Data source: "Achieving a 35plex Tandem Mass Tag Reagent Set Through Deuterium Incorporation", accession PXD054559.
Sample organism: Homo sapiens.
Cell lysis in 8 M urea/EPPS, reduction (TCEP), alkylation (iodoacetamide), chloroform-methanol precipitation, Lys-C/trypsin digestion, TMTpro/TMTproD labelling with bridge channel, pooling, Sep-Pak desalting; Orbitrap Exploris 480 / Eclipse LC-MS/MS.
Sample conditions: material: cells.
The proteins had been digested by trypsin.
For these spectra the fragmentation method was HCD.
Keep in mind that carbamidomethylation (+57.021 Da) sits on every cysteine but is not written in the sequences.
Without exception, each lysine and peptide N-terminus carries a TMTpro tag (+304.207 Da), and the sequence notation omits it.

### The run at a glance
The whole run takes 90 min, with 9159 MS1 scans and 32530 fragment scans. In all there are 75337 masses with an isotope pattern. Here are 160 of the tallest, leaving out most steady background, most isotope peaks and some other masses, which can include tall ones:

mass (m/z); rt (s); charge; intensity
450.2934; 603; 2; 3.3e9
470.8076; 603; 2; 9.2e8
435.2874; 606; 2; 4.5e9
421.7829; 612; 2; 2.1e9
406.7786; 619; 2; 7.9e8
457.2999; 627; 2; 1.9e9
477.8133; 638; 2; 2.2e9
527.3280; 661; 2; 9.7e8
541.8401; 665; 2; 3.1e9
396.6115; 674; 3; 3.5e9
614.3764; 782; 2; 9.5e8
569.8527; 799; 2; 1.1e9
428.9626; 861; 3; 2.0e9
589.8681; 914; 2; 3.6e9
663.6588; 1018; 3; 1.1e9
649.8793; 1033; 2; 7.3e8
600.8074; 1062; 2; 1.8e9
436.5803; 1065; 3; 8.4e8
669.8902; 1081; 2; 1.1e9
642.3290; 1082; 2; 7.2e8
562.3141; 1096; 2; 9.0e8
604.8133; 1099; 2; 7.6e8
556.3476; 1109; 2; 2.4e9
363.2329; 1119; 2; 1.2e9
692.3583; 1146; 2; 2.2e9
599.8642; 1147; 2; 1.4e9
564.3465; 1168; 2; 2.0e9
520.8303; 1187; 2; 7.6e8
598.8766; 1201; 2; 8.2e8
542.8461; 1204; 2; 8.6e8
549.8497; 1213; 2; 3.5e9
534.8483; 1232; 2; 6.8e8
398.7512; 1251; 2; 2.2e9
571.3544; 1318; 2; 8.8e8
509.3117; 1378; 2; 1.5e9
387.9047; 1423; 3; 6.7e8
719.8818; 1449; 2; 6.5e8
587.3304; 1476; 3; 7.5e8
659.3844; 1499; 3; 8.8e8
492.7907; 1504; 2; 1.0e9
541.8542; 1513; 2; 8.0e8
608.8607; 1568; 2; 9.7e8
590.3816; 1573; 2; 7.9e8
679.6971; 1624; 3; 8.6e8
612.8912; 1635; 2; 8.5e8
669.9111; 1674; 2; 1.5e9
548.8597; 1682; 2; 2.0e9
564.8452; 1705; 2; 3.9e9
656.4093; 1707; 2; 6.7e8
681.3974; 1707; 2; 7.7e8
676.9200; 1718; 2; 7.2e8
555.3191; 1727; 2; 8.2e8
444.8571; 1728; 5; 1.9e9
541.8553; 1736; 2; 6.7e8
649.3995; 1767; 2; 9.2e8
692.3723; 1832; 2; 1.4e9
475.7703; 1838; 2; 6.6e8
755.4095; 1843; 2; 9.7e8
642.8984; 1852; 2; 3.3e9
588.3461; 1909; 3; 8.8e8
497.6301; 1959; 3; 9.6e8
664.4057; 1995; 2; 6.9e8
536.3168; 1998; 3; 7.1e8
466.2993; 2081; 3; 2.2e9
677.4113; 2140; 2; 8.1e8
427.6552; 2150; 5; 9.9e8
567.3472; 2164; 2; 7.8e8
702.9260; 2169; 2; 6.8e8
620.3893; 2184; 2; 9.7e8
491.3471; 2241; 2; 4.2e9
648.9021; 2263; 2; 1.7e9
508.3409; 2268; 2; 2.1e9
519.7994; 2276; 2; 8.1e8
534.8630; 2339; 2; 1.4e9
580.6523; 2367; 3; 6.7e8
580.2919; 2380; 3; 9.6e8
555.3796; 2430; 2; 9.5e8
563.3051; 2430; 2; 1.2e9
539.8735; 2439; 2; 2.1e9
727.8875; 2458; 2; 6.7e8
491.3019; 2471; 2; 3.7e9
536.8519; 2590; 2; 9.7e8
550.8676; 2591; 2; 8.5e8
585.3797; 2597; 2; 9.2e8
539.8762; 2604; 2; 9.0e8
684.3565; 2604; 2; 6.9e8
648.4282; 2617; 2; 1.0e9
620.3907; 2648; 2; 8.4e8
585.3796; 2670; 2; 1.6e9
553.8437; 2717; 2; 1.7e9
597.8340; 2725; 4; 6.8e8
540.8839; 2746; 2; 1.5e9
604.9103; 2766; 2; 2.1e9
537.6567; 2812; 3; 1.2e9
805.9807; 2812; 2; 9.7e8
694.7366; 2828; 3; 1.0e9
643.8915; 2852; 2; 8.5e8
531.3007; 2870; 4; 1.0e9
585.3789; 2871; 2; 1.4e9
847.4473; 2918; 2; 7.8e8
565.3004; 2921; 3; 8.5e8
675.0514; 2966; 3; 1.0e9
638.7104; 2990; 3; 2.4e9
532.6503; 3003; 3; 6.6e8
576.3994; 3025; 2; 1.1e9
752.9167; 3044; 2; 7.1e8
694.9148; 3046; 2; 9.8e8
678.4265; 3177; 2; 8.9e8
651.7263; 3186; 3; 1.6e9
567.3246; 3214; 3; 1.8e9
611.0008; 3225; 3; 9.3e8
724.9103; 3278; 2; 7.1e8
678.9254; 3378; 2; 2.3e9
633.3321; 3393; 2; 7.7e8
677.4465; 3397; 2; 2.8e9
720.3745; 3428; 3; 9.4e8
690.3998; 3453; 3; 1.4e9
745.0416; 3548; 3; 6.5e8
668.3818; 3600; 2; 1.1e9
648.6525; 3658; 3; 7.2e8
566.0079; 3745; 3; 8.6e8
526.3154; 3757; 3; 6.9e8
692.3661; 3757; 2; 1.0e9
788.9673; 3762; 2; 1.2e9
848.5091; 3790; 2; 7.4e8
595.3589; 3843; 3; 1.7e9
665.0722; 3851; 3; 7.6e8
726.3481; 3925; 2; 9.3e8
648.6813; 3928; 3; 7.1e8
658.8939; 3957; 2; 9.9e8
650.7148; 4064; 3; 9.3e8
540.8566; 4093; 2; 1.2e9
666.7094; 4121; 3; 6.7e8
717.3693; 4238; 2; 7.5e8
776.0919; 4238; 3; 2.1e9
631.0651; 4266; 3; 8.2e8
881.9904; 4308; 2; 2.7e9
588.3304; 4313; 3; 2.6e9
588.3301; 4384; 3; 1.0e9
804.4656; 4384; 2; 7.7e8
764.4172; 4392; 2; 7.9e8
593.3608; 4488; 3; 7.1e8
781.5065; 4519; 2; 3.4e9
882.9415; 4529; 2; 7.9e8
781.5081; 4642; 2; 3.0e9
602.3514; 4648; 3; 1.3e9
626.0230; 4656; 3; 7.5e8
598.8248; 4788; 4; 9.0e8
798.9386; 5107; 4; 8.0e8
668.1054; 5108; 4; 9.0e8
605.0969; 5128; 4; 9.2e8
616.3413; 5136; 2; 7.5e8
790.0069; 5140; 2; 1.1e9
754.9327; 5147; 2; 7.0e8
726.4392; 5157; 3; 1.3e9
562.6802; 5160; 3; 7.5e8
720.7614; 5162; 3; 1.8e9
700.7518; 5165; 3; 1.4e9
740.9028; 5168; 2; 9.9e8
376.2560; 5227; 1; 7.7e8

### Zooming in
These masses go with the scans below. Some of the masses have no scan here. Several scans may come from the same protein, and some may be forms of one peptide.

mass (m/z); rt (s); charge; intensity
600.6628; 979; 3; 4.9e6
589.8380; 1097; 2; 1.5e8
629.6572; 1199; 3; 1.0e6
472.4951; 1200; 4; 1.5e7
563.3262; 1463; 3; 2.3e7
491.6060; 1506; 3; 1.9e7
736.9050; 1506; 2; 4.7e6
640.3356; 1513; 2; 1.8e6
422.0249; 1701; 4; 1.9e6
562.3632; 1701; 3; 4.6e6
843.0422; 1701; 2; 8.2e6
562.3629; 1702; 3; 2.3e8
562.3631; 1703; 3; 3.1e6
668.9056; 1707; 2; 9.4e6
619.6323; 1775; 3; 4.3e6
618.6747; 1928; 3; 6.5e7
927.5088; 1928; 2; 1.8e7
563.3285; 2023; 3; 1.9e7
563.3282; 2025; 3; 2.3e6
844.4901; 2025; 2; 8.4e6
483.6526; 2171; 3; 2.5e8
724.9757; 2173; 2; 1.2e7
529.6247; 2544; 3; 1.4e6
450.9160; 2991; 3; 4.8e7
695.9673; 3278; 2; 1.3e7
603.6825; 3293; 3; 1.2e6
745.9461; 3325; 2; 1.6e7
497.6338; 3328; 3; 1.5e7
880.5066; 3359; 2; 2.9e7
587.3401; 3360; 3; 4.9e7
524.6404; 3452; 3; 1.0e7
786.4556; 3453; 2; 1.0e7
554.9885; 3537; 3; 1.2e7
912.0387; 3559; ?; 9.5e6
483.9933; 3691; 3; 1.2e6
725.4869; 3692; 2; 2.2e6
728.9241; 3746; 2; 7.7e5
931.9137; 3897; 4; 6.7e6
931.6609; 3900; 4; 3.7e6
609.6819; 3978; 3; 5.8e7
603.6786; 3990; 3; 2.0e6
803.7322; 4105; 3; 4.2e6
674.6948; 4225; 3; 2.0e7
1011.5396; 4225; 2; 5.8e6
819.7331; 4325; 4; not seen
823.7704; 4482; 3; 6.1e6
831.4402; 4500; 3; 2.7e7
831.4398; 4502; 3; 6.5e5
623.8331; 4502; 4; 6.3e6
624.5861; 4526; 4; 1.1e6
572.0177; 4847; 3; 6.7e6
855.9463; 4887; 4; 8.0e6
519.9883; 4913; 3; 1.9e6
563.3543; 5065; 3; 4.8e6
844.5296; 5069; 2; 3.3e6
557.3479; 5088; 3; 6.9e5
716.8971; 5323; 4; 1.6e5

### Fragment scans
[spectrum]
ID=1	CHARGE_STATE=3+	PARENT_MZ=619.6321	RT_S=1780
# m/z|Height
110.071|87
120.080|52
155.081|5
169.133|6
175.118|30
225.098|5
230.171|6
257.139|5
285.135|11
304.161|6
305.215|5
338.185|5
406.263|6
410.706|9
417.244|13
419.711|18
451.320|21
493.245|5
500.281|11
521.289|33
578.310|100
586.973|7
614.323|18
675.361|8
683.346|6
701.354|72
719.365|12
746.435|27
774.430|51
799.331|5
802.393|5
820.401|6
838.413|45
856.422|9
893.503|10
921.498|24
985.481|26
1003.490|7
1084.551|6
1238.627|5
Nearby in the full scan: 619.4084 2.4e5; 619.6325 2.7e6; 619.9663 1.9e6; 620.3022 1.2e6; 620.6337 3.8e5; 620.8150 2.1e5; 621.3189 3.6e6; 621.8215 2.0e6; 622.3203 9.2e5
Rank 1: TDGPVFHSNT(ph)LER
How sure: 0.98
From: Angiomotin (AMOT, Q4VCS5)
Peak labels: 110.071 immonium H | 120.080 immonium F | 155.081 internal GP | 175.118 y1 | 225.098 internal HS | 257.139 internal FH-CO | 285.135 internal FH | 304.161 y2 | 305.215 whole tag | 406.263 b1 | 417.244 y3 | 419.711 y7-H3PO4^2 | 493.245 y8-H3PO4^2 | 500.281 y4-H3PO4 | 521.289 b2 | 578.310 b3 | 586.973 parent-H3PO4^3 | 614.323 y5-H3PO4 | 675.361 b4 | 701.354 y6-H3PO4 | 746.435 a5 | 774.430 b5 | 799.331 y6 | 838.413 y7-H3PO4 | 893.503 a6 | 921.498 b6 | 985.481 y8-H3PO4 | 1084.551 y9-H3PO4 | 1238.627 y11-H3PO4

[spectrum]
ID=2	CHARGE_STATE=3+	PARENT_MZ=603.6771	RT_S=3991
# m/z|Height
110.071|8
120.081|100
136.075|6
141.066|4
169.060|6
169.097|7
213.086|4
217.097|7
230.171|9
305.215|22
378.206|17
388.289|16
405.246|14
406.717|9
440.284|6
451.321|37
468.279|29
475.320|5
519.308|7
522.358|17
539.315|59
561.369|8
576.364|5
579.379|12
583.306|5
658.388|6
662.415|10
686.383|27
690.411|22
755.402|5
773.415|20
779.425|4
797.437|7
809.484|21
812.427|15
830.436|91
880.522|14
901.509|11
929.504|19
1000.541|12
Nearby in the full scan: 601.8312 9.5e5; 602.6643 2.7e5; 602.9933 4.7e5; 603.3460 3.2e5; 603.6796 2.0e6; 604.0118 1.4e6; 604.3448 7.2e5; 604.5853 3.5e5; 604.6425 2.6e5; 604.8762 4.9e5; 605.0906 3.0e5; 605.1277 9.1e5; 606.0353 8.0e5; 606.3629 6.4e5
Rank 1: YAFSGVAFT(-h2o)GAK
How sure: 0.90
From: Thymidylate kinase (DTYMK, P23919)
Peak labels: 120.081 immonium F | 136.075 immonium Y | 141.066 internal T(-h2o)G | 305.215 whole tag | 405.246 y5^2 | 440.284 a1 | 451.321 y1 | 468.279 b1 | 522.358 y2 | 539.315 b2 | 561.369 y3-H2O | 579.379 y3 | 658.388 a3 | 662.415 y4 | 686.383 b3 | 755.402 b4-H2O | 773.415 b4 | 809.484 y5 | 812.427 b5-H2O | 830.436 b5 | 880.522 y6 | 901.509 a6 | 929.504 b6 | 1000.541 b7

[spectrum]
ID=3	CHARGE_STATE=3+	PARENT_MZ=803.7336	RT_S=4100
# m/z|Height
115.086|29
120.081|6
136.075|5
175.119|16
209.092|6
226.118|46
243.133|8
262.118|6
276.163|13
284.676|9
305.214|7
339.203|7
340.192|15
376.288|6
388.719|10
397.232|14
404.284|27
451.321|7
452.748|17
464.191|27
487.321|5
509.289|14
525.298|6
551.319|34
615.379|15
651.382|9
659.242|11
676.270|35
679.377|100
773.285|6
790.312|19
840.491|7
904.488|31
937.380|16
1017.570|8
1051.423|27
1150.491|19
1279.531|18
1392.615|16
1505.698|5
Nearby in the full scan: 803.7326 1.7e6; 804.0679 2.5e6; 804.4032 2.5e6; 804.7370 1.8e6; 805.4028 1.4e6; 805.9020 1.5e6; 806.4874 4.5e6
Rank 1: VM(ox)QPQILEVNFNPDCER
How sure: 0.99
From: Tubulin--tyrosine ligase-like protein 12 (TTLL12, Q14166)
Peak labels: 120.081 immonium F | 175.119 y1 | 226.118 internal QP | 243.133 internal LE | 262.118 internal NF | 305.214 whole tag | 339.203 internal PQI | 376.288 a1 | 404.284 b1 | 464.191 y3 | 487.321 b2-CH4SO | 551.319 b2 | 615.379 b3-CH4SO | 651.382 a3 | 659.242 y5-NH3 | 676.270 y5 | 679.377 b3 | 773.285 y6-NH3 | 790.312 y6 | 840.491 b5-CH4SO | 904.488 b5 | 937.380 y7 | 1017.570 b6 | 1051.423 y8 | 1150.491 y9 | 1279.531 y10 | 1392.615 y11 | 1505.698 y12

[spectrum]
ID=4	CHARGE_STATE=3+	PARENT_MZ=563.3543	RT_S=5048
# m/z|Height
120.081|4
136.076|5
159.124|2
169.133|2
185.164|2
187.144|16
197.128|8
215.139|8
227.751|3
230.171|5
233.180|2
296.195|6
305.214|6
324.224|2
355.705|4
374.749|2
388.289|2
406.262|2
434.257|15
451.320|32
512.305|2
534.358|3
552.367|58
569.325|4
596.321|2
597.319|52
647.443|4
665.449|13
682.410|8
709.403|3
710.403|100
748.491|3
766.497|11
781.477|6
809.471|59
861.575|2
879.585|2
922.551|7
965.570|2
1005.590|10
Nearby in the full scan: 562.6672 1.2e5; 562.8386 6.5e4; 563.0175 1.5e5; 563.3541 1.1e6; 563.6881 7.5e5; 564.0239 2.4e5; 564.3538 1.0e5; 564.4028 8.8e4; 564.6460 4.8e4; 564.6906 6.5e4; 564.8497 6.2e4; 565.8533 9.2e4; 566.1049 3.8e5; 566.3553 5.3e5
Rank 1: EYLVLTLTK
How sure: 0.99
From: Phosphatidylinositol 3,4,5-trisphosphate 3-phosphatase and dual-specificity protein phosphatase PTEN (PTEN, P60484)
Peak labels: 136.076 immonium Y | 187.144 internal LT-CO | 197.128 internal LT-H2O | 215.139 internal LT | 305.214 whole tag | 324.224 y3-H2O^2 | 374.749 y4-H2O^2 | 406.262 a1 | 434.257 b1 | 451.320 y1 | 534.358 y2-H2O | 552.367 y2 | 569.325 a2 | 597.319 b2 | 647.443 y3-H2O | 665.449 y3 | 682.410 a3 | 710.403 b3 | 748.491 y4-H2O | 766.497 y4 | 781.477 a4 | 809.471 b4 | 861.575 y5-H2O | 879.585 y5 | 922.551 b5 | 1005.590 b6-H2O

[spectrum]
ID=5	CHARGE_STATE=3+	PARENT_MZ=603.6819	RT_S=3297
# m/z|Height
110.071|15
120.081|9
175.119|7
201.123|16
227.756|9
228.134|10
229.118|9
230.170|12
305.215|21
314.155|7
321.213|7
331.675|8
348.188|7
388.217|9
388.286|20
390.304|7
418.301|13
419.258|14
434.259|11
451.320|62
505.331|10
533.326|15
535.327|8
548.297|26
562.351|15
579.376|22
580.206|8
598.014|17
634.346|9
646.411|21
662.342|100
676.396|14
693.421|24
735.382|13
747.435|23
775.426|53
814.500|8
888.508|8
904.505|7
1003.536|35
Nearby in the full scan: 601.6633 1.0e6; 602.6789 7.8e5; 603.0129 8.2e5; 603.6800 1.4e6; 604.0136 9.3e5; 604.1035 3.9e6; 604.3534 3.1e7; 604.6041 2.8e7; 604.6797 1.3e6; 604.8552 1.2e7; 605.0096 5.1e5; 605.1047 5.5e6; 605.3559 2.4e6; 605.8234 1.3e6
Rank 1: NENLLDLNQK
How sure: 0.99
From: Bridge-like lipid transfer protein family member 2 (BLTP2, Q14667)
Peak labels: 201.123 internal LD-CO | 228.134 internal NL | 229.118 internal LD | 305.215 whole tag | 419.258 b1 | 451.320 y1 | 548.297 b2 | 562.351 y2-NH3 | 579.376 y2 | 634.346 a3 | 662.342 b3 | 676.396 y3-NH3 | 693.421 y3 | 747.435 a4 | 775.426 b4 | 888.508 b5 | 904.505 y5-NH3 | 1003.536 b6

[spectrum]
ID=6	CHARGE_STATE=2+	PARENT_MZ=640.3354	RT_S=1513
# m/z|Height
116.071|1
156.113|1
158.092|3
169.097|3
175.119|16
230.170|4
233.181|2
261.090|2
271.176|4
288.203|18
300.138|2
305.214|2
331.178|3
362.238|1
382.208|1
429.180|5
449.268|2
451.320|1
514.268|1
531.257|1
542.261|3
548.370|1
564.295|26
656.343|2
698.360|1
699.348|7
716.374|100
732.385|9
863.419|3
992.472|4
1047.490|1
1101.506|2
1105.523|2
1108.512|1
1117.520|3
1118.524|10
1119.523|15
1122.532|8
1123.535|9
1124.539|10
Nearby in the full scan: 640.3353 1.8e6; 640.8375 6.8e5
Rank 1: GSDPAMELR
How sure: 0.99
From: Paired amphipathic helix protein Sin3b (SIN3B, O75182)
Peak labels: 158.092 y1-NH3 | 169.097 internal PA | 175.119 y1 | 261.090 internal ME | 271.176 y2-NH3 | 288.203 y2 | 300.138 internal PAM | 305.214 whole tag | 362.238 b1 | 429.180 internal PAME | 449.268 b2 | 531.257 y4-NH3 | 542.261 internal PAMEL | 564.295 b3 | 698.360 y6-H2O | 699.348 y6-NH3 | 716.374 y6 | 732.385 b5 | 863.419 b6 | 992.472 b7

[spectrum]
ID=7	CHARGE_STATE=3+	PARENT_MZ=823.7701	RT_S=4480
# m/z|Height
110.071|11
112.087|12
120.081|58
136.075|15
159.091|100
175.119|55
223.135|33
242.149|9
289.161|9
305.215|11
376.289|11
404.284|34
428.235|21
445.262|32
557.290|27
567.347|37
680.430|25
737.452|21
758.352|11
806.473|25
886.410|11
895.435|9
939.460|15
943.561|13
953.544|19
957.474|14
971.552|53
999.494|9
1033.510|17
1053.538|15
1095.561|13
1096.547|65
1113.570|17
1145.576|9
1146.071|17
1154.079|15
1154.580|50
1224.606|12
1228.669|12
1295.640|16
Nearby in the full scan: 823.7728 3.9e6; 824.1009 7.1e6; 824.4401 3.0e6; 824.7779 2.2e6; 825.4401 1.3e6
Rank 1: VYIGSFWAQPLQNTDNRR
How sure: 0.99
From: EH domain-containing protein 4 (EHD4, Q9H223)
Peak labels: 112.087 immonium R-NH3 | 120.081 immonium F | 136.075 immonium Y | 159.091 immonium W | 175.119 y1 | 223.135 y3^2 | 242.149 internal LQ | 305.215 whole tag | 376.289 a1 | 404.284 b1 | 428.235 y3-NH3 | 445.262 y3 | 557.290 y9^2 | 567.347 b2 | 680.430 b3 | 737.452 b4 | 758.352 y6-NH3 | 806.473 b5-H2O | 886.410 y7-NH3 | 895.435 y15^2 | 943.561 a6 | 953.544 b6-H2O | 971.552 b6 | 999.494 y8-NH3 | 1033.510 y17^2 | 1095.561 y9-H2O | 1096.547 y9-NH3 | 1113.570 y9 | 1224.606 y10-NH3 | 1228.669 b8 | 1295.640 y11-NH3

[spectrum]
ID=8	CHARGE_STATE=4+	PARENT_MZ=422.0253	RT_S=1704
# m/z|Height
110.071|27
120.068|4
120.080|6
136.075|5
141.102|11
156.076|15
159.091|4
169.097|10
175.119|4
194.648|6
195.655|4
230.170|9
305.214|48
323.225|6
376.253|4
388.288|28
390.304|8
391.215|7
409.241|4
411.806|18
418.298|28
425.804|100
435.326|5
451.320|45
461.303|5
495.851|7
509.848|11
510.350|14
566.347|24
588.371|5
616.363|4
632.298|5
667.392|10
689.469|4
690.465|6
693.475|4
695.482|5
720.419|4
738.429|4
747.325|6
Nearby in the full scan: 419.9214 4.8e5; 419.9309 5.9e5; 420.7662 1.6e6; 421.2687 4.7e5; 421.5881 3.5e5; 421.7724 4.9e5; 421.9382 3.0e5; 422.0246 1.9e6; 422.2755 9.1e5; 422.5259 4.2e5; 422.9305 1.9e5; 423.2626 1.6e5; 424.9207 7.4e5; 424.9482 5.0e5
Rank 1: LKPATDK
How sure: 0.99
From: Calpastatin (CAST, P20810)
Peak labels: 141.102 internal PA-CO | 169.097 internal PA | 305.214 whole tag | 390.304 a1 | 409.241 y5-H2O^2 | 418.298 b1 | 425.804 b2^2 | 451.320 y1 | 509.848 b4^2 | 510.350 b4^2 isotope | 566.347 y2 | 667.392 y3 | 720.419 y4-H2O | 738.429 y4

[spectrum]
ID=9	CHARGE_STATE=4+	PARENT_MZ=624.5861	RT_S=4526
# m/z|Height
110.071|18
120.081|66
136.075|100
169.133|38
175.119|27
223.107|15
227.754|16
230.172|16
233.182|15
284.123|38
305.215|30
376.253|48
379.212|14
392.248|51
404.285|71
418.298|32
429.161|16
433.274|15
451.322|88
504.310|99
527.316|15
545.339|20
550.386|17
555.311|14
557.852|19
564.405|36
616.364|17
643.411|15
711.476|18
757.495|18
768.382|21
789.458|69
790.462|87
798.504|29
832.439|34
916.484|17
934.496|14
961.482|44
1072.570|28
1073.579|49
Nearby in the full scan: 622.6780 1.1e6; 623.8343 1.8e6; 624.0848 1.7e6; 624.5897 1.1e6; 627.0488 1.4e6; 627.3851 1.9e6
Rank 1: AQPSSASYQPVPADPFAIVSR at M+3
How sure: 0.85
From: Angiomotin (AMOT, Q4VCS5)
Peak labels: 120.081 immonium F | 136.075 immonium Y | 175.119 y1 | 284.123 internal PAD | 305.215 whole tag | 376.253 b1 | 504.310 b2 | 545.339 y5 | 789.458 y7 | 790.462 y7 isotope | 1072.570 y10 | 1073.579 y10 isotope

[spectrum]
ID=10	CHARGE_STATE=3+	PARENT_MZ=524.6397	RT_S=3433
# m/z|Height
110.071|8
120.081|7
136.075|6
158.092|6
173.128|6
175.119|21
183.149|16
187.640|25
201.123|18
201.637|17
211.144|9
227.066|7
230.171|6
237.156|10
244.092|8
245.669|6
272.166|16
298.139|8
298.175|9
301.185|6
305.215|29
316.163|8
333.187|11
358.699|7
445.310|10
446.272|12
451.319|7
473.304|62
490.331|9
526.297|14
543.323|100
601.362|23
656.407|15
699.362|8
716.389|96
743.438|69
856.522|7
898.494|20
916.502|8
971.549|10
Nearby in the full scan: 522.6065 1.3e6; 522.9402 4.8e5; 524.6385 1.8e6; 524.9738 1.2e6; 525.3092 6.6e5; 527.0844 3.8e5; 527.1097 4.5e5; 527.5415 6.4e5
Rank 1: PAQDISLPLSAR
How sure: 0.99
From: Angiomotin (AMOT, Q4VCS5)
Peak labels: 158.092 y1-NH3 | 173.128 internal IS-CO | 175.119 y1 | 183.149 internal LP-CO | 201.123 internal IS | 211.144 internal LP | 244.092 internal QD | 272.166 y5^2 | 298.175 internal SLP | 305.215 whole tag | 316.163 y3-NH3 | 333.187 y3 | 445.310 a2 | 446.272 y4 | 473.304 b2 | 526.297 y5-NH3 | 543.323 y5 | 601.362 b3 | 656.407 y6 | 699.362 b4-NH3 | 716.389 b4 | 743.438 y7 | 856.522 y8 | 898.494 b6-H2O | 916.502 b6 | 971.549 y9

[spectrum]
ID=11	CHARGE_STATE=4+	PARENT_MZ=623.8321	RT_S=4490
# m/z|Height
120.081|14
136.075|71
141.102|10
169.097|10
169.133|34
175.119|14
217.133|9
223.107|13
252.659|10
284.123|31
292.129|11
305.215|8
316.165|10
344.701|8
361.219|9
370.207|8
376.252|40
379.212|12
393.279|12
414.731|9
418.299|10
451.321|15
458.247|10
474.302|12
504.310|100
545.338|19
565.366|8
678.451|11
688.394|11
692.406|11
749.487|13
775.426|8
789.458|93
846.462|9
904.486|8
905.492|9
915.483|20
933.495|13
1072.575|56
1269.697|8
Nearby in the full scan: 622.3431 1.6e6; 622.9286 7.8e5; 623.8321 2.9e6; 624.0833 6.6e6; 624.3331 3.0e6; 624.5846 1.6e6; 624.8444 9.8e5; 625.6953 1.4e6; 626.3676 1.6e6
Rank 1: AQPSSASYQPVPADPFAIVSR
How sure: 0.99
From: Angiomotin (AMOT, Q4VCS5)
Peak labels: 120.081 immonium F | 136.075 immonium Y | 141.102 internal PA-CO | 169.097 internal PA | 175.119 y1 | 284.123 internal PAD | 292.129 internal YQ | 305.215 whole tag | 316.165 internal PFA | 361.219 y3 | 376.252 b1 | 474.302 y4 | 504.310 b2 | 545.338 y5 | 688.394 b4 | 692.406 y6 | 775.426 b5 | 789.458 y7 | 846.462 b6 | 904.486 y8 | 905.492 y8 isotope | 915.483 b7-H2O | 933.495 b7 | 1072.575 y10

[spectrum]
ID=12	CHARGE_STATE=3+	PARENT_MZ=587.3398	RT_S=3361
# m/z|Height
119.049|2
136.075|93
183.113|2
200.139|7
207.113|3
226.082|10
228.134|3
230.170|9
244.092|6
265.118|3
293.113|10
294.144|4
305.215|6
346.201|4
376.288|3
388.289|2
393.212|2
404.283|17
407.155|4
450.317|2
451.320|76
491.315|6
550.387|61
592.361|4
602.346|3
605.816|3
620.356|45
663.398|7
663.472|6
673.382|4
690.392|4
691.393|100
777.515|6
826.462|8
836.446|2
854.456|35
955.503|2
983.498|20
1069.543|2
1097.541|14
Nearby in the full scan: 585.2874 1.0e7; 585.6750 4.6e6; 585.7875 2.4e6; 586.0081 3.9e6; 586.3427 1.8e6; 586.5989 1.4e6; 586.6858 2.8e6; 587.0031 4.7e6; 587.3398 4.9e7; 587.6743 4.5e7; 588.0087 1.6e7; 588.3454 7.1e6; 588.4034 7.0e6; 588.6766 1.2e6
Rank 1: VSEAYENLVK
How sure: 0.99
From: Angiomotin (AMOT, Q4VCS5)
Peak labels: 136.075 immonium Y | 200.139 internal NL-CO | 226.082 internal EN-H2O | 228.134 internal NL | 244.092 internal EN | 265.118 internal YE-CO | 293.113 internal YE | 305.215 whole tag | 376.288 a1 | 404.283 b1 | 407.155 internal YEN | 451.320 y1 | 491.315 b2 | 550.387 y2 | 592.361 a3 | 602.346 b3-H2O | 620.356 b3 | 663.398 a4 | 663.472 y3 | 673.382 b4-H2O | 691.393 b4 | 777.515 y4 | 826.462 a5 | 836.446 b5-H2O | 854.456 b5 | 955.503 a6 | 983.498 b6 | 1069.543 a7 | 1097.541 b7

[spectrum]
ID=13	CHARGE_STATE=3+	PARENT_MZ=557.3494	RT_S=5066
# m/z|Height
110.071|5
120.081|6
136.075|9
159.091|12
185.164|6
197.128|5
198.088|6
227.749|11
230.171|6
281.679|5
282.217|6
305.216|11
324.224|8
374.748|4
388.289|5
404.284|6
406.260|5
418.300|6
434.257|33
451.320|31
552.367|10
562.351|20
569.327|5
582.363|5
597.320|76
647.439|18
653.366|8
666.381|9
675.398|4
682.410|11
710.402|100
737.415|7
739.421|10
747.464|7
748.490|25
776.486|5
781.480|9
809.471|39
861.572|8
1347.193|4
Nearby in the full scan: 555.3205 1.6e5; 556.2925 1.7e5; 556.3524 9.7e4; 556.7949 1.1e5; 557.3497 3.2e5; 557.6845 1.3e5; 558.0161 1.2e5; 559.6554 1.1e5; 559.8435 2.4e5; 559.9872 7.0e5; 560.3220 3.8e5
Rank 1: EYLVLTLT(-h2o)K
How sure: 0.35
Alternatives: EYLVLT(-h2o)LTK, 0.25
Localization is not certain.
From: Phosphatidylinositol 3,4,5-trisphosphate 3-phosphatase and dual-specificity protein phosphatase PTEN (PTEN, P60484), if the peptide is right
Peak labels, taking the likeliest candidate: 136.075 immonium Y | 197.128 internal LT(-h2o) | 305.216 whole tag | 324.224 y3^2 | 374.748 y4^2 | 406.260 a1 | 434.257 b1 | 451.320 y1 | 569.327 a2 | 597.320 b2 | 647.439 y3 | 682.410 a3 | 710.402 b3 | 748.490 y4 | 781.480 a4 | 809.471 b4 | 861.572 y5

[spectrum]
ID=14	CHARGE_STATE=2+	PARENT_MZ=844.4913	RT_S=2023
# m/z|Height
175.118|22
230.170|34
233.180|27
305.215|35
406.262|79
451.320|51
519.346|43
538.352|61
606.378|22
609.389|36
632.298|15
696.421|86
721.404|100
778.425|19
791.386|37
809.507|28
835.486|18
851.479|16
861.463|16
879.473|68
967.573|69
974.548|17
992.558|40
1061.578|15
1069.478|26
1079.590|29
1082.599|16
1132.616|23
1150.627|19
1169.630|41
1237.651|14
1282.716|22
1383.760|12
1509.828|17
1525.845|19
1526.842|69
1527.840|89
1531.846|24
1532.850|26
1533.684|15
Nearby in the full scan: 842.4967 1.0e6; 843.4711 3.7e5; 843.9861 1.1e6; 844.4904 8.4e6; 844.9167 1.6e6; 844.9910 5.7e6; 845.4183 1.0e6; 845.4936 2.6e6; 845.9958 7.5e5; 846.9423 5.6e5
Rank 1: TISDGTISASK
How sure: 0.99
From: Formin-binding protein 1-like (FNBP1L, Q5T0N5)
Peak labels: 305.215 whole tag | 406.262 b1 | 451.320 y1 | 519.346 b2 | 538.352 y2 | 606.378 b3 | 609.389 y3 | 696.421 y4 | 721.404 b4 | 778.425 b5 | 809.507 y5 | 835.486 parent-H2O^2 | 851.479 a6 | 861.463 b6-H2O | 879.473 b6 | 967.573 y7 | 974.548 b7-H2O | 992.558 b7 | 1061.578 b8-H2O | 1079.590 b8 | 1082.599 y8 | 1132.616 b9-H2O | 1150.627 b9 | 1169.630 y9 | 1237.651 b10 | 1282.716 y10

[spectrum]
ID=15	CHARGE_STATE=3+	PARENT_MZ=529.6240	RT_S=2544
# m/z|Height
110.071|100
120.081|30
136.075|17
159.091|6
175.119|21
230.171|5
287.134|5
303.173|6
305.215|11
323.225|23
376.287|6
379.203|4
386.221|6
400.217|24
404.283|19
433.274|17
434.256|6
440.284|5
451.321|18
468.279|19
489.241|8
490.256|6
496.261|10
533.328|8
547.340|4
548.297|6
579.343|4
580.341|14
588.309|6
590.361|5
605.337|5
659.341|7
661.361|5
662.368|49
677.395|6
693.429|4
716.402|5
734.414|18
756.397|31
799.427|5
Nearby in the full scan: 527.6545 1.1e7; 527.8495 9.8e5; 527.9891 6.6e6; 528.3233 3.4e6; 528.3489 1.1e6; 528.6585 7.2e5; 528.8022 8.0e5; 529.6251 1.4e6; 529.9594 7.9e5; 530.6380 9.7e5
Rank 1: VWSGPPAVGQER
How sure: 0.99
From: Rabenosyn-5 (RBSN, Q9H1K0)
Peak labels: 159.091 immonium W | 175.119 y1 | 287.134 y2-NH3 | 305.215 whole tag | 376.287 a1 | 404.283 b1 | 489.241 y4 | 588.309 y5 | 590.361 b2 | 659.341 y6 | 677.395 b3 | 716.402 b4-H2O | 734.414 b4 | 756.397 y7

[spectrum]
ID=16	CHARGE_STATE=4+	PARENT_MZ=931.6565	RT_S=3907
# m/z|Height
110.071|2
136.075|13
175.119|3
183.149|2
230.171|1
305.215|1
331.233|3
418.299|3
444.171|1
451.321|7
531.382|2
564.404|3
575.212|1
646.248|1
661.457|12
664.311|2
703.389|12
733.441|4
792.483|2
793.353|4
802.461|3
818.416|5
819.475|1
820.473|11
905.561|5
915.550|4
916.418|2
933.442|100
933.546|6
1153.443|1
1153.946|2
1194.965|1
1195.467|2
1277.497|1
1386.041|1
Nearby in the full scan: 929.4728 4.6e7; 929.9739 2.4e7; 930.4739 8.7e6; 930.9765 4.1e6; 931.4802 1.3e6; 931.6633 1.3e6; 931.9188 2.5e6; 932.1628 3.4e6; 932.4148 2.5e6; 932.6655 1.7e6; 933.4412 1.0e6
Rank 1: EDDEPEEEDEEEMGHAETYAEYMPIK
How sure: 0.60
From: Protein strawberry notch homolog 1 (SBNO1, A3KN83), if the peptide is right
Peak labels: 110.071 immonium H | 136.075 immonium Y | 305.215 whole tag | 331.233 y3^2 | 451.321 y1 | 564.404 y2 | 661.457 y3 | 664.311 b3 | 793.353 b4

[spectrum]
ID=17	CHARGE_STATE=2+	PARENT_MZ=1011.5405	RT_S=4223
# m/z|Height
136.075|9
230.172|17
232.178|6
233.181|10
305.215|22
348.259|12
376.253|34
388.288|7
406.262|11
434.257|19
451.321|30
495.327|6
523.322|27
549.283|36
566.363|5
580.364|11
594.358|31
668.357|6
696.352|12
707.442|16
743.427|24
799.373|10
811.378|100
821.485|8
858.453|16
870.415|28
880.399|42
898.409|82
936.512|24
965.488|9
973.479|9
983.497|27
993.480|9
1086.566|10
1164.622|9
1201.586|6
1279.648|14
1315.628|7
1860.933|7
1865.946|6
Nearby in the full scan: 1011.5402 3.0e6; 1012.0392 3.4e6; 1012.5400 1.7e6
Rank 1: AFALNDLDDYEK
How sure: 0.99
From: Tubulin--tyrosine ligase-like protein 12 (TTLL12, Q14166)
Peak labels: 136.075 immonium Y | 305.215 whole tag | 348.259 a1 | 376.253 b1 | 451.321 y1 | 495.327 a2 | 523.322 b2 | 566.363 a3 | 580.364 y2 | 594.358 b3 | 707.442 b4 | 743.427 y3 | 821.485 b5 | 858.453 y4 | 936.512 b6 | 973.479 y5 | 1086.566 y6 | 1164.622 b8 | 1201.586 y7 | 1279.648 b9 | 1315.628 y8

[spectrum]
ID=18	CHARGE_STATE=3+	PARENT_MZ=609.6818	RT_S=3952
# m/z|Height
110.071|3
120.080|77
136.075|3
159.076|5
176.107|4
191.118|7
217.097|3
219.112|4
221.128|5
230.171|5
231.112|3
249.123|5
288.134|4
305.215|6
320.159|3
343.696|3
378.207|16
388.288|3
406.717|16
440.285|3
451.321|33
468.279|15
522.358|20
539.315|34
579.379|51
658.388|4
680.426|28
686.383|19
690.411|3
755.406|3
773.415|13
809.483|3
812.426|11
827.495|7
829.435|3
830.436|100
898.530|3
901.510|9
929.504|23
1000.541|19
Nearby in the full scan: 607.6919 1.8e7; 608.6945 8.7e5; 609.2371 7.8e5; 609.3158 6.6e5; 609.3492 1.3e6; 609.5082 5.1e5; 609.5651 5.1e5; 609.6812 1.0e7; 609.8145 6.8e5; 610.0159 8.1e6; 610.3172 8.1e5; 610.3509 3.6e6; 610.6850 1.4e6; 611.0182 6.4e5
Relative to scan 2, this peptide measures about 18.01 Da heavier. Shared peaks include that scan's b3, b4, b5, b6, b7, y1, y2 and y3. Moved by the same mass: that scan's y4 to 680.426, y5 to 827.495, y6 to 898.530.
Rank 1: YAFSGVAFTGAK
How sure: 0.99
From: Thymidylate kinase (DTYMK, P23919)
Peak labels: 120.080 immonium F | 136.075 immonium Y | 159.076 internal TG | 191.118 internal AF-CO | 219.112 internal AF | 221.128 internal FT-CO | 231.112 internal FT-H2O | 249.123 internal FT | 305.215 whole tag | 320.159 internal AFT | 440.285 a1 | 451.321 y1 | 468.279 b1 | 522.358 y2 | 539.315 b2 | 579.379 y3 | 658.388 a3 | 680.426 y4 | 686.383 b3 | 755.406 b4-H2O | 773.415 b4 | 809.483 y5-H2O | 812.426 b5-H2O | 827.495 y5 | 830.436 b5 | 898.530 y6 | 901.510 a6 | 929.504 b6 | 1000.541 b7

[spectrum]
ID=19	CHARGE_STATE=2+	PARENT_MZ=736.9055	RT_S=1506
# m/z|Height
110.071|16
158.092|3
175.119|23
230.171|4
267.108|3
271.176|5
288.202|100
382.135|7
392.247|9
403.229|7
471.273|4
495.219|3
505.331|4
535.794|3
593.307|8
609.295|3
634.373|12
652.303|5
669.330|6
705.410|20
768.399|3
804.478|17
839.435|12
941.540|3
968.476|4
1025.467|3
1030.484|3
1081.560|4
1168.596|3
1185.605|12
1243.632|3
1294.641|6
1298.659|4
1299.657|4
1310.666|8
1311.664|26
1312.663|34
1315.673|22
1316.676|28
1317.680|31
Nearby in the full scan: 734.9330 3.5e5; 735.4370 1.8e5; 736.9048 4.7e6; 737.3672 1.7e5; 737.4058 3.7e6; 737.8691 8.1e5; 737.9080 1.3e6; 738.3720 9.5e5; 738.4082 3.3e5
Rank 1: SIEAVHEDIR
How sure: 0.99
From: Thymidylate kinase (DTYMK, P23919)
Peak labels: 110.071 immonium H | 158.092 y1-NH3 | 175.119 y1 | 267.108 internal HE | 271.176 y2-NH3 | 288.202 y2 | 382.135 internal HED | 392.247 b1 | 403.229 y3 | 471.273 b6^2 | 495.219 internal HEDI | 505.331 b2 | 535.794 b7^2 | 593.307 b8^2 | 634.373 b3 | 652.303 y5-NH3 | 669.330 y5 | 705.410 b4 | 768.399 y6 | 804.478 b5 | 839.435 y7 | 941.540 b6 | 968.476 y8 | 1081.560 y9 | 1185.605 b8

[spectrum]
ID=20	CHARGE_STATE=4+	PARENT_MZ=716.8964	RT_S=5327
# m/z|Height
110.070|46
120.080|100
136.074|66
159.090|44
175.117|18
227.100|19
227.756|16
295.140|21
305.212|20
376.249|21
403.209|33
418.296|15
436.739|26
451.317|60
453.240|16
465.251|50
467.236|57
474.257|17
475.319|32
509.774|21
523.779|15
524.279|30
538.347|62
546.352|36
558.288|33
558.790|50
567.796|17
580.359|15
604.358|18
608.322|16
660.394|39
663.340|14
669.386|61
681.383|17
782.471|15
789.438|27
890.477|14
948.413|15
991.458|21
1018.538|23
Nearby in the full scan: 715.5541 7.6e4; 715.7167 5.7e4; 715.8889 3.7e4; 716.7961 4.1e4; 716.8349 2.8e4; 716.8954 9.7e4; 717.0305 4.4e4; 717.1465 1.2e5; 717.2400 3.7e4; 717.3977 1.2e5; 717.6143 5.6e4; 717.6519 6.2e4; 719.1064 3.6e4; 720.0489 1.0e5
Rank 1: AVANETGAFFFLINGPEIMSK
How sure: 0.99
From: Transitional endoplasmic reticulum ATPase (VCP, P55072)
Peak labels: 120.080 immonium F | 305.212 whole tag | 376.249 b1 | 451.317 y1 | 475.319 b2 | 538.347 y2 | 546.352 b3 | 660.394 b4 | 669.386 y3 | 782.471 y4 | 789.438 b5 | 890.477 b6 | 1018.538 b8

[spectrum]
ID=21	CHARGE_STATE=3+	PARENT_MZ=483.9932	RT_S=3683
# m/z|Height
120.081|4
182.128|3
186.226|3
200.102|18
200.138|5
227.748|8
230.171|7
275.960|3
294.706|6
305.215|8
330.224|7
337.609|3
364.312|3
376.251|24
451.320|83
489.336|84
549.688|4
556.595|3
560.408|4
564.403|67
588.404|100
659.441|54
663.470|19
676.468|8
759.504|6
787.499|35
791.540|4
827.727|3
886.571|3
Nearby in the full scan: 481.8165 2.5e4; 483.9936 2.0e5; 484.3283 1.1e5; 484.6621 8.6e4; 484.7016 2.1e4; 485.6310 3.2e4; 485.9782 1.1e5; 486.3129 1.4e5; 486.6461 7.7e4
Rank 1: ALVAQVIK
How sure: 0.99
From: Bridge-like lipid transfer protein family member 2 (BLTP2, Q14667)
Peak labels: 200.102 internal AQ | 305.215 whole tag | 376.251 b1 | 451.320 y1 | 489.336 b2 | 560.408 a3 | 564.403 y2 | 588.404 b3 | 659.441 b4 | 663.470 y3 | 759.504 a5 | 787.499 b5 | 886.571 b6

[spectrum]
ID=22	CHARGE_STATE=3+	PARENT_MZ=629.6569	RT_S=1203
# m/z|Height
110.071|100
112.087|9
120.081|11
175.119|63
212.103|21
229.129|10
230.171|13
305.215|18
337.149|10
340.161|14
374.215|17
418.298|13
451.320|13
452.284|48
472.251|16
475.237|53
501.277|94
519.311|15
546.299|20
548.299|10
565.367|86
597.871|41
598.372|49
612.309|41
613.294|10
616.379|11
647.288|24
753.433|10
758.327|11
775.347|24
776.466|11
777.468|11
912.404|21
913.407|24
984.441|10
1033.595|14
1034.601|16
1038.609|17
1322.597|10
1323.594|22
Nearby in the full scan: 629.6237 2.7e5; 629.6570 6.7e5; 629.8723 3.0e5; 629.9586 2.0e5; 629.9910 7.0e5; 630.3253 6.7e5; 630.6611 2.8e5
Rank 1: FLPNQAHQGDHYR
How sure: 0.99
From: Angiomotin (AMOT, Q4VCS5)
Peak labels: 110.071 immonium H | 112.087 immonium R-NH3 | 120.081 immonium F | 175.119 y1 | 212.103 internal PN | 305.215 whole tag | 340.161 internal PNQ | 452.284 b1 | 475.237 y3 | 548.299 b7-NH3^2 | 565.367 b2 | 647.288 y5 | 758.327 y6-NH3 | 775.347 y6 | 776.466 b4 | 912.404 y7 | 913.407 y7 isotope | 1322.597 y11

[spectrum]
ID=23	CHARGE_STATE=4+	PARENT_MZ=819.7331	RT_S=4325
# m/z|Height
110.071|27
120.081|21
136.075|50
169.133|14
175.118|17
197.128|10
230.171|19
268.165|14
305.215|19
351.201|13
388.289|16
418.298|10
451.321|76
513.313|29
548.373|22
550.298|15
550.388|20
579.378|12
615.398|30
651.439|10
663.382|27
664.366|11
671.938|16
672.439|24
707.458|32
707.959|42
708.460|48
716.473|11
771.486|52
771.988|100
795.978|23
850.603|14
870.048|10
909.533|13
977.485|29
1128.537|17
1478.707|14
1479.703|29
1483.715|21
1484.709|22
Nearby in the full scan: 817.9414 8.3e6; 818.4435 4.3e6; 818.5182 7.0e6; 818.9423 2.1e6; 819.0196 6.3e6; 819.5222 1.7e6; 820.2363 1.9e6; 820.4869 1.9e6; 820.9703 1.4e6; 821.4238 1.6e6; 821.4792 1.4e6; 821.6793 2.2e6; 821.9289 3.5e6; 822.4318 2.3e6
Rank 1: LKPPANIAQPVATAATDVSNGTVK
How sure: 0.90
From: Protein strawberry notch homolog 1 (SBNO1, A3KN83)
Peak labels: 268.165 internal PVA | 305.215 whole tag | 418.298 b1 | 451.321 y1 | 550.388 y2 | 615.398 b6^2 | 651.439 y3 | 671.938 b7^2 | 672.439 b7^2 isotope | 707.458 b8^2 | 707.959 b8^2 isotope | 708.460 y4 | 771.486 b9^2 | 850.603 b2 | 909.533 y6

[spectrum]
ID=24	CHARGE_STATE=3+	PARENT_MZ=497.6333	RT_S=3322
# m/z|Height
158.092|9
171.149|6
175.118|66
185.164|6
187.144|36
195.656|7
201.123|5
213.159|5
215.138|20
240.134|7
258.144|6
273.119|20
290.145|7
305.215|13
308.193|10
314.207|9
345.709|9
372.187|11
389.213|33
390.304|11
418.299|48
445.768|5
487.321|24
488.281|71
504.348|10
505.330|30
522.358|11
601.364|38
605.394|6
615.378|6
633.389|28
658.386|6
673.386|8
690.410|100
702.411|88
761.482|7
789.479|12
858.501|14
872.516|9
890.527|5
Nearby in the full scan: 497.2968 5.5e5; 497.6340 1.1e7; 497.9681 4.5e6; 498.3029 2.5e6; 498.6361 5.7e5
Rank 1: LSQGVTLVVDR
How sure: 0.99
From: Thymidylate kinase (DTYMK, P23919)
Peak labels: 158.092 y1-NH3 | 175.118 y1 | 185.164 internal LV-CO | 187.144 internal TL-CO | 201.123 internal VT | 213.159 internal LV | 215.138 internal TL | 240.134 internal GVT-H2O | 258.144 internal GVT | 273.119 y2-NH3 | 290.145 y2 | 305.215 whole tag | 314.207 internal VTL | 372.187 y3-NH3 | 389.213 y3 | 390.304 a1 | 418.299 b1 | 487.321 b2-H2O | 488.281 y4 | 505.330 b2 | 601.364 y5 | 605.394 a3 | 615.378 b3-H2O | 633.389 b3 | 673.386 b4-NH3 | 690.410 b4 | 702.411 y6 | 761.482 a5 | 789.479 b5 | 858.501 y8 | 872.516 b6-H2O | 890.527 b6

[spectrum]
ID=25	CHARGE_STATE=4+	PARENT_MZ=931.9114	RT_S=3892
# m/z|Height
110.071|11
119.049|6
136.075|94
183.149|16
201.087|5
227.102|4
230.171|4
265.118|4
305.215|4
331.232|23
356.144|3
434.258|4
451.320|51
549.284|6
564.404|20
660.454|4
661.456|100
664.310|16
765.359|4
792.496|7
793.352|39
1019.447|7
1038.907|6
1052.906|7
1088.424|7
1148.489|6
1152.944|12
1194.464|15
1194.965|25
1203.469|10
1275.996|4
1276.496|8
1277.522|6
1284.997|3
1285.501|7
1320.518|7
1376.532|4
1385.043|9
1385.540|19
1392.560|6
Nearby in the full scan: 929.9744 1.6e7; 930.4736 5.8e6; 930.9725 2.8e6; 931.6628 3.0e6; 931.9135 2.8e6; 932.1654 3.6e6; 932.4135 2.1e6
Rank 1: EDDEPEEEDEEEMGHAETYAEYMPIK at M+1
How sure: 0.99
From: Protein strawberry notch homolog 1 (SBNO1, A3KN83)
Peak labels: 110.071 immonium H | 136.075 immonium Y | 201.087 internal AE | 227.102 internal EP | 265.118 internal TY | 305.215 whole tag | 331.232 y3^2 | 356.144 internal EPE | 434.258 b1 | 451.320 y1 | 549.284 b2 | 564.404 y2 | 661.456 y3 | 664.310 b3 | 765.359 a4 | 792.496 y4 | 793.352 b4 | 1019.447 b6 | 1052.906 b15^2 | 1088.424 b16^2 | 1148.489 b7 | 1152.944 b17^2 | 1194.464 b18-H2O^2 | 1194.965 b18-H2O^2 isotope | 1203.469 b18^2 | 1275.996 b19-H2O^2 | 1276.496 b19-H2O^2 isotope | 1277.522 b8 | 1284.997 b19^2 | 1285.501 b19^2 isotope | 1320.518 b20^2 | 1385.043 b21^2 | 1385.540 b21^2 isotope | 1392.560 b9

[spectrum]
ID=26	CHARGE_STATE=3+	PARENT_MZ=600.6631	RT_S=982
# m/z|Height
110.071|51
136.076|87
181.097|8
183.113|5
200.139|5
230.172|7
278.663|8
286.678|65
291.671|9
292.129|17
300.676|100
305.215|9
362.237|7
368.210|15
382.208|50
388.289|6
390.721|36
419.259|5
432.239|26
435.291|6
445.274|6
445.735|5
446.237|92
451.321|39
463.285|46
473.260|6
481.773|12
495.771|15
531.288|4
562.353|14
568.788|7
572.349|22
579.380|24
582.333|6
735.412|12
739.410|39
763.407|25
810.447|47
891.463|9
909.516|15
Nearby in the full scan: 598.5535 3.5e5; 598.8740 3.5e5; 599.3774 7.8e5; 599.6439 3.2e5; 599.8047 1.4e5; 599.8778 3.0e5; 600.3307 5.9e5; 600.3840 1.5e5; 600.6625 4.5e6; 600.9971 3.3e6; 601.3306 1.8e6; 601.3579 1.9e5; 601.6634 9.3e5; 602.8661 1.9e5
Rank 1: GTHYQVACQK
How sure: 0.99
From: DNA primase large subunit (PRIM2, P49643)
Peak labels: 110.071 immonium H | 136.076 immonium Y | 291.671 b3-H2O^2 | 292.129 internal YQ | 300.676 b3^2 | 305.215 whole tag | 362.237 b1 | 382.208 b4^2 | 435.291 a2 | 445.274 b2-H2O | 446.237 b5^2 | 451.321 y1 | 463.285 b2 | 495.771 b6^2 | 531.288 b7^2 | 562.353 y2-NH3 | 572.349 a3 | 579.380 y2 | 582.333 b3-H2O | 735.412 a4 | 739.410 y3 | 763.407 b4 | 810.447 y4 | 891.463 b5 | 909.516 y5

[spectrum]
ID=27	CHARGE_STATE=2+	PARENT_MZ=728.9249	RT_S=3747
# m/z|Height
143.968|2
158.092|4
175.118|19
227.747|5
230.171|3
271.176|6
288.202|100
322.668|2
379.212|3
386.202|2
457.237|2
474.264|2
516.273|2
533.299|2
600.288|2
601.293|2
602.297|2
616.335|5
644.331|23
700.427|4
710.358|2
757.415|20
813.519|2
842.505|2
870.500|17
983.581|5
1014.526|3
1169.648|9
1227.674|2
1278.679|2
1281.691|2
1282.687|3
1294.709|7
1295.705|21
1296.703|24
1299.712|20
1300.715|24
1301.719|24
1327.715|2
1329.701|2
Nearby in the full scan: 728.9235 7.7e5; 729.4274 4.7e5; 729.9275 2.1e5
Rank 1: NGGQ(-nh3)ILIADLR
How sure: 0.50
Alternatives: N(-nh3)GGQILIADLR, 0.25
Localization is not certain.
From: Protein SEC13 homolog (SEC13, P55735), if the peptide is right
Peak labels, taking the likeliest candidate: 158.092 y1-NH3 | 175.118 y1 | 271.176 y2-NH3 | 288.202 y2 | 386.202 y3-NH3 | 457.237 y4-NH3 | 474.264 y4 | 516.273 b3-NH3 | 533.299 b3 | 616.335 a4 | 644.331 b4 | 700.427 y6 | 757.415 b5 | 813.519 y7 | 842.505 a6 | 870.500 b6 | 983.581 b7 | 1169.648 b9

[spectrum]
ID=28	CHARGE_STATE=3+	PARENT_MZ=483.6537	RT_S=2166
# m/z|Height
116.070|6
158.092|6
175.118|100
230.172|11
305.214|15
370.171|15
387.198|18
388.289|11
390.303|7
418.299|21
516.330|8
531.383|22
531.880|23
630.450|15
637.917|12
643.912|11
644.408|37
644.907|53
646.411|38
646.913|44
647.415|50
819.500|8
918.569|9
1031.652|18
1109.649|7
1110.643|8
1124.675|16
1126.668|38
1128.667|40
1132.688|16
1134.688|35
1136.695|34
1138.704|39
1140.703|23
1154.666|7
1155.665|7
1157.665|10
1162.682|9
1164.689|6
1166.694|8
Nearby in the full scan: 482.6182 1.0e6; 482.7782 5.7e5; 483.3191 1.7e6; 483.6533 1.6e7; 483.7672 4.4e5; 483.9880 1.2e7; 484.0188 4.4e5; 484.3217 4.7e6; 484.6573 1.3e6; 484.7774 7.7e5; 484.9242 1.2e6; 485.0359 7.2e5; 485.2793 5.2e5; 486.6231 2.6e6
Rank 1: ILVKPDR
How sure: 0.98
From: Large ribosomal subunit protein uL11m (MRPL11, Q9Y3B7)
Peak labels: 158.092 y1-NH3 | 175.118 y1 | 305.214 whole tag | 370.171 y3-NH3 | 387.198 y3 | 390.303 a1 | 418.299 b1 | 516.330 y6^2 | 531.383 b2 | 531.880 b4^2 | 630.450 b3 | 637.917 b6^2 | 819.500 y4 | 918.569 y5 | 1031.652 y6

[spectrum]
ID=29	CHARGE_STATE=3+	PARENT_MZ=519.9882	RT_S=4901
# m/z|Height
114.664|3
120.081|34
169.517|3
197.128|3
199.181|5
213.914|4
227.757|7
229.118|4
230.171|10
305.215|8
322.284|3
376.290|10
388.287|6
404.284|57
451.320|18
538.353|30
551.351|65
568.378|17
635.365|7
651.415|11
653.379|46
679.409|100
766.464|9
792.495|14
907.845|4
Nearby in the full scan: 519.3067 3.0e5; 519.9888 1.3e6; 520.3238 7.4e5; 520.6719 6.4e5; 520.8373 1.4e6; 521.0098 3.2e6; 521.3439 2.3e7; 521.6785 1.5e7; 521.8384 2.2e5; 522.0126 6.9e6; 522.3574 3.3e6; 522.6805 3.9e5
Rank 1: VFQILDSK
How sure: 0.99
From: Fatty acyl-CoA reductase 2 (FAR2, Q96K12)
Peak labels: 120.081 immonium F | 229.118 internal LD | 305.215 whole tag | 376.290 a1 | 404.284 b1 | 451.320 y1 | 538.353 y2 | 551.351 b2 | 635.365 y3-H2O | 651.415 a3 | 653.379 y3 | 679.409 b3 | 766.464 y4 | 792.495 b4

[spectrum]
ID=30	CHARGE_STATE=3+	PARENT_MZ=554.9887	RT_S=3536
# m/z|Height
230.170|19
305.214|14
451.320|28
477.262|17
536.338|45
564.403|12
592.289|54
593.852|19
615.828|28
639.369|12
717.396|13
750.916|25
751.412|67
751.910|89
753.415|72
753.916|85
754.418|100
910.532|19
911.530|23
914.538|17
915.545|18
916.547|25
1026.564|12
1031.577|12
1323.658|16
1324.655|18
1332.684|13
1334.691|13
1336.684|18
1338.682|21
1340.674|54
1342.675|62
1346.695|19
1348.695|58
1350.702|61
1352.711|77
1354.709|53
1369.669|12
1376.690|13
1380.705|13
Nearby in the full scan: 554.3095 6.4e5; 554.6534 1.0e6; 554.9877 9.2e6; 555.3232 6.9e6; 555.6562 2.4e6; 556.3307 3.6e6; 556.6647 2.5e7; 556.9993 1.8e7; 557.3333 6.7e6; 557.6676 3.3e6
Rank 1: unassigned

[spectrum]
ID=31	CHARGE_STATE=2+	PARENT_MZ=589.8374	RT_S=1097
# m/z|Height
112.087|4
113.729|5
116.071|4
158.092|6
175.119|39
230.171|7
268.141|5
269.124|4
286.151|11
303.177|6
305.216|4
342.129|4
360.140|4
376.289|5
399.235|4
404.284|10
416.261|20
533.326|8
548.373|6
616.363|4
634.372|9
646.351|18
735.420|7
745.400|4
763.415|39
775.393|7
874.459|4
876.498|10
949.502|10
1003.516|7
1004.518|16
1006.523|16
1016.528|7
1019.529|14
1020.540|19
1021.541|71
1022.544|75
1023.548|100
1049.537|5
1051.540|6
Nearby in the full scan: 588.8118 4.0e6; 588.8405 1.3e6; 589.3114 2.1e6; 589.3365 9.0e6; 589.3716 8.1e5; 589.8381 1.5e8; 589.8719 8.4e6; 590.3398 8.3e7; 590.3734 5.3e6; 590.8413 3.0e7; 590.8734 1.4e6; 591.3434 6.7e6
Rank 1: VETEIQR
How sure: 0.95
From: Angiomotin (AMOT, Q4VCS5) (or a close relative)
Peak labels: 112.087 immonium R-NH3 | 158.092 y1-NH3 | 175.119 y1 | 286.151 y2-NH3 | 303.177 y2 | 305.216 whole tag | 342.129 internal ETE-H2O | 360.140 internal ETE | 376.289 a1 | 399.235 y3-NH3 | 404.284 b1 | 416.261 y3 | 533.326 b2 | 616.363 b3-H2O | 634.372 b3 | 646.351 y5 | 735.420 a4 | 745.400 b4-H2O | 763.415 b4 | 775.393 y6 | 876.498 b5

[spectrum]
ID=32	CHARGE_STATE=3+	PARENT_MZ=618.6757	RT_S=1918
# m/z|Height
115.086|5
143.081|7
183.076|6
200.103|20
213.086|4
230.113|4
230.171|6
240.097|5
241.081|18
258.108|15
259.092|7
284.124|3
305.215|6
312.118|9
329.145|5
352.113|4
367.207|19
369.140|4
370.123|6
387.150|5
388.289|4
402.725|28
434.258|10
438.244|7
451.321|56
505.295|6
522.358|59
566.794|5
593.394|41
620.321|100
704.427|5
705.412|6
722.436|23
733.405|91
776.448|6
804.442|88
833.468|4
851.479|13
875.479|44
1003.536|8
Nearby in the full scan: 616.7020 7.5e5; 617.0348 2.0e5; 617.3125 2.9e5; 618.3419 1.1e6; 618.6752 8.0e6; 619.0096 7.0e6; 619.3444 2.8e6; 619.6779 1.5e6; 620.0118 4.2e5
Rank 1: EADLAAQEEAAK
How sure: 0.99
From: Large ribosomal subunit protein uL11m (MRPL11, Q9Y3B7)
Peak labels: 115.086 internal AA-CO | 143.081 internal AA | 200.103 internal AQ | 230.113 internal QE-CO | 240.097 internal QE-H2O | 241.081 internal EE-H2O | 258.108 internal QE | 259.092 internal EE | 305.215 whole tag | 329.145 internal AQE | 369.140 internal QEE-H2O | 387.150 internal QEE | 434.258 b1 | 451.321 y1 | 505.295 b2 | 522.358 y2 | 593.394 y3 | 620.321 b3 | 704.427 y4-H2O | 705.412 y4-NH3 | 722.436 y4 | 733.405 b4 | 776.448 a5 | 804.442 b5 | 833.468 y5-H2O | 851.479 y5 | 875.479 b6 | 1003.536 b7

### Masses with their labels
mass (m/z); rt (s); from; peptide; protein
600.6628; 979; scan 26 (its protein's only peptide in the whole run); GTHYQVACQK; PRIM2 (rests on one peptide)
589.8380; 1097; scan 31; VETEIQR; AMOT (or a close relative)
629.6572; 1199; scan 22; FLPNQAHQGDHYR; AMOT
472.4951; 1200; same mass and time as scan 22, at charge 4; FLPNQAHQGDHYR; AMOT
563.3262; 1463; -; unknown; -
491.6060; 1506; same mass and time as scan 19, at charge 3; SIEAVHEDIR; DTYMK
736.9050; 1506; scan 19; SIEAVHEDIR; DTYMK
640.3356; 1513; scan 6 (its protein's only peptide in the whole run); GSDPAMELR; SIN3B (rests on one peptide)
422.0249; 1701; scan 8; LKPATDK; CAST
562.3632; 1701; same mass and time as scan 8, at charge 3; LKPATDK; CAST
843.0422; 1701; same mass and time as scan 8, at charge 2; LKPATDK; CAST
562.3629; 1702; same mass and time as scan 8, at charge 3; LKPATDK; CAST
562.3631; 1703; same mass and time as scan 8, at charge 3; LKPATDK; CAST
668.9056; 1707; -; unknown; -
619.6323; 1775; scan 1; TDGPVFHSNT(ph)LER; AMOT
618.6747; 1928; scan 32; EADLAAQEEAAK; MRPL11
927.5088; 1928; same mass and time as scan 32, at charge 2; EADLAAQEEAAK; MRPL11
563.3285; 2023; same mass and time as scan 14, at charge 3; TISDGTISASK; FNBP1L
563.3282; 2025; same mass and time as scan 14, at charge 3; TISDGTISASK; FNBP1L
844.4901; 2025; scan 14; TISDGTISASK; FNBP1L
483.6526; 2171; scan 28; ILVKPDR; MRPL11
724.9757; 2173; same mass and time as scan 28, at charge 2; ILVKPDR; MRPL11
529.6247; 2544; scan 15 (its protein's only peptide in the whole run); VWSGPPAVGQER; RBSN (rests on one peptide)
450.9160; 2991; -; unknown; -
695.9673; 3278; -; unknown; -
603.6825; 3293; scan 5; NENLLDLNQK; BLTP2
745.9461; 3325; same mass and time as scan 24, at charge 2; LSQGVTLVVDR; DTYMK
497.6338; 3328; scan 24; LSQGVTLVVDR; DTYMK
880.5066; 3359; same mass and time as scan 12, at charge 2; VSEAYENLVK; AMOT
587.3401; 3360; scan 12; VSEAYENLVK; AMOT
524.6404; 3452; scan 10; PAQDISLPLSAR; AMOT
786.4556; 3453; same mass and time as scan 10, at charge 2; PAQDISLPLSAR; AMOT
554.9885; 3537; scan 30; unknown; -
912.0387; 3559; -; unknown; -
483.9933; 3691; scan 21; ALVAQVIK; BLTP2
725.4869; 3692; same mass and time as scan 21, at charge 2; ALVAQVIK; BLTP2
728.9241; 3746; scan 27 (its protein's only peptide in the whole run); NGGQ(-nh3)ILIADLR (only a guess); SEC13, if the peptide is right (rests on one peptide)
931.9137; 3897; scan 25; EDDEPEEEDEEEMGHAETYAEYMPIK at M+1; SBNO1
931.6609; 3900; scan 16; EDDEPEEEDEEEMGHAETYAEYMPIK (uncertain); SBNO1, if the peptide is right
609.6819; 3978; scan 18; YAFSGVAFTGAK; DTYMK
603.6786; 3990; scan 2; YAFSGVAFT(-h2o)GAK; DTYMK
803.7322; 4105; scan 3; VM(ox)QPQILEVNFNPDCER; TTLL12
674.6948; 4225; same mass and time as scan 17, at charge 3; AFALNDLDDYEK; TTLL12
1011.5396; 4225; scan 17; AFALNDLDDYEK; TTLL12
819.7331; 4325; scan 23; LKPPANIAQPVATAATDVSNGTVK; SBNO1
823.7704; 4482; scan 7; VYIGSFWAQPLQNTDNRR; EHD4
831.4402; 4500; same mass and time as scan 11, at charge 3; AQPSSASYQPVPADPFAIVSR; AMOT
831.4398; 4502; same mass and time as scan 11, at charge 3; AQPSSASYQPVPADPFAIVSR; AMOT
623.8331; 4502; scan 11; AQPSSASYQPVPADPFAIVSR; AMOT
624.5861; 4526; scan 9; AQPSSASYQPVPADPFAIVSR at M+3; AMOT
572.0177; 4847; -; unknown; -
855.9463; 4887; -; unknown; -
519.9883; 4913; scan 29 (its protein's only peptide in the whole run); VFQILDSK; FAR2 (rests on one peptide)
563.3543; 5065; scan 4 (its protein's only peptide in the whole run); EYLVLTLTK; PTEN (rests on one peptide)
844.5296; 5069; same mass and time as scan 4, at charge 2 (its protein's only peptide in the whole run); EYLVLTLTK; PTEN (rests on one peptide)
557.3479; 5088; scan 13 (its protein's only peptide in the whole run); EYLVLTLT(-h2o)K (only a guess); PTEN, if the peptide is right (rests on one peptide)
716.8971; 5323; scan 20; AVANETGAFFFLINGPEIMSK; VCP

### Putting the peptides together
- Scans 1, 9, 10, 11, 12, 22 and 31: 6 peptides of Angiomotin (AMOT, Q4VCS5). These scans cover residues 292-303, 356-368, 413-433, 465-481 and 1052-1064 of its 1084 residues. 1 of the peptides could also come from a close relative.
- Scans 2, 18, 19 and 24: 3 peptides of Thymidylate kinase (DTYMK, P23919). These scans cover residues 87-109 and 183-192 of its 212 residues.
- Scans 3 and 17: 2 peptides of Tubulin--tyrosine ligase-like protein 12 (TTLL12, Q14166). These scans cover residues 499-510 and 598-614 of its 644 residues.
- Scans 5 and 21: 2 peptides of Bridge-like lipid transfer protein family member 2 (BLTP2, Q14667). These scans cover residues 1848-1857 and 2171-2178 of its 2235 residues.
- Scans 23 and 25: 2 peptides of Protein strawberry notch homolog 1 (SBNO1, A3KN83). These scans cover residues 169-192 and 224-249 of its 1393 residues. Scan 16 may belong here too.
- Scans 28 and 32: 2 peptides of Large ribosomal subunit protein uL11m (MRPL11, Q9Y3B7). These scans cover residues 70-76 and 180-191 of its 192 residues.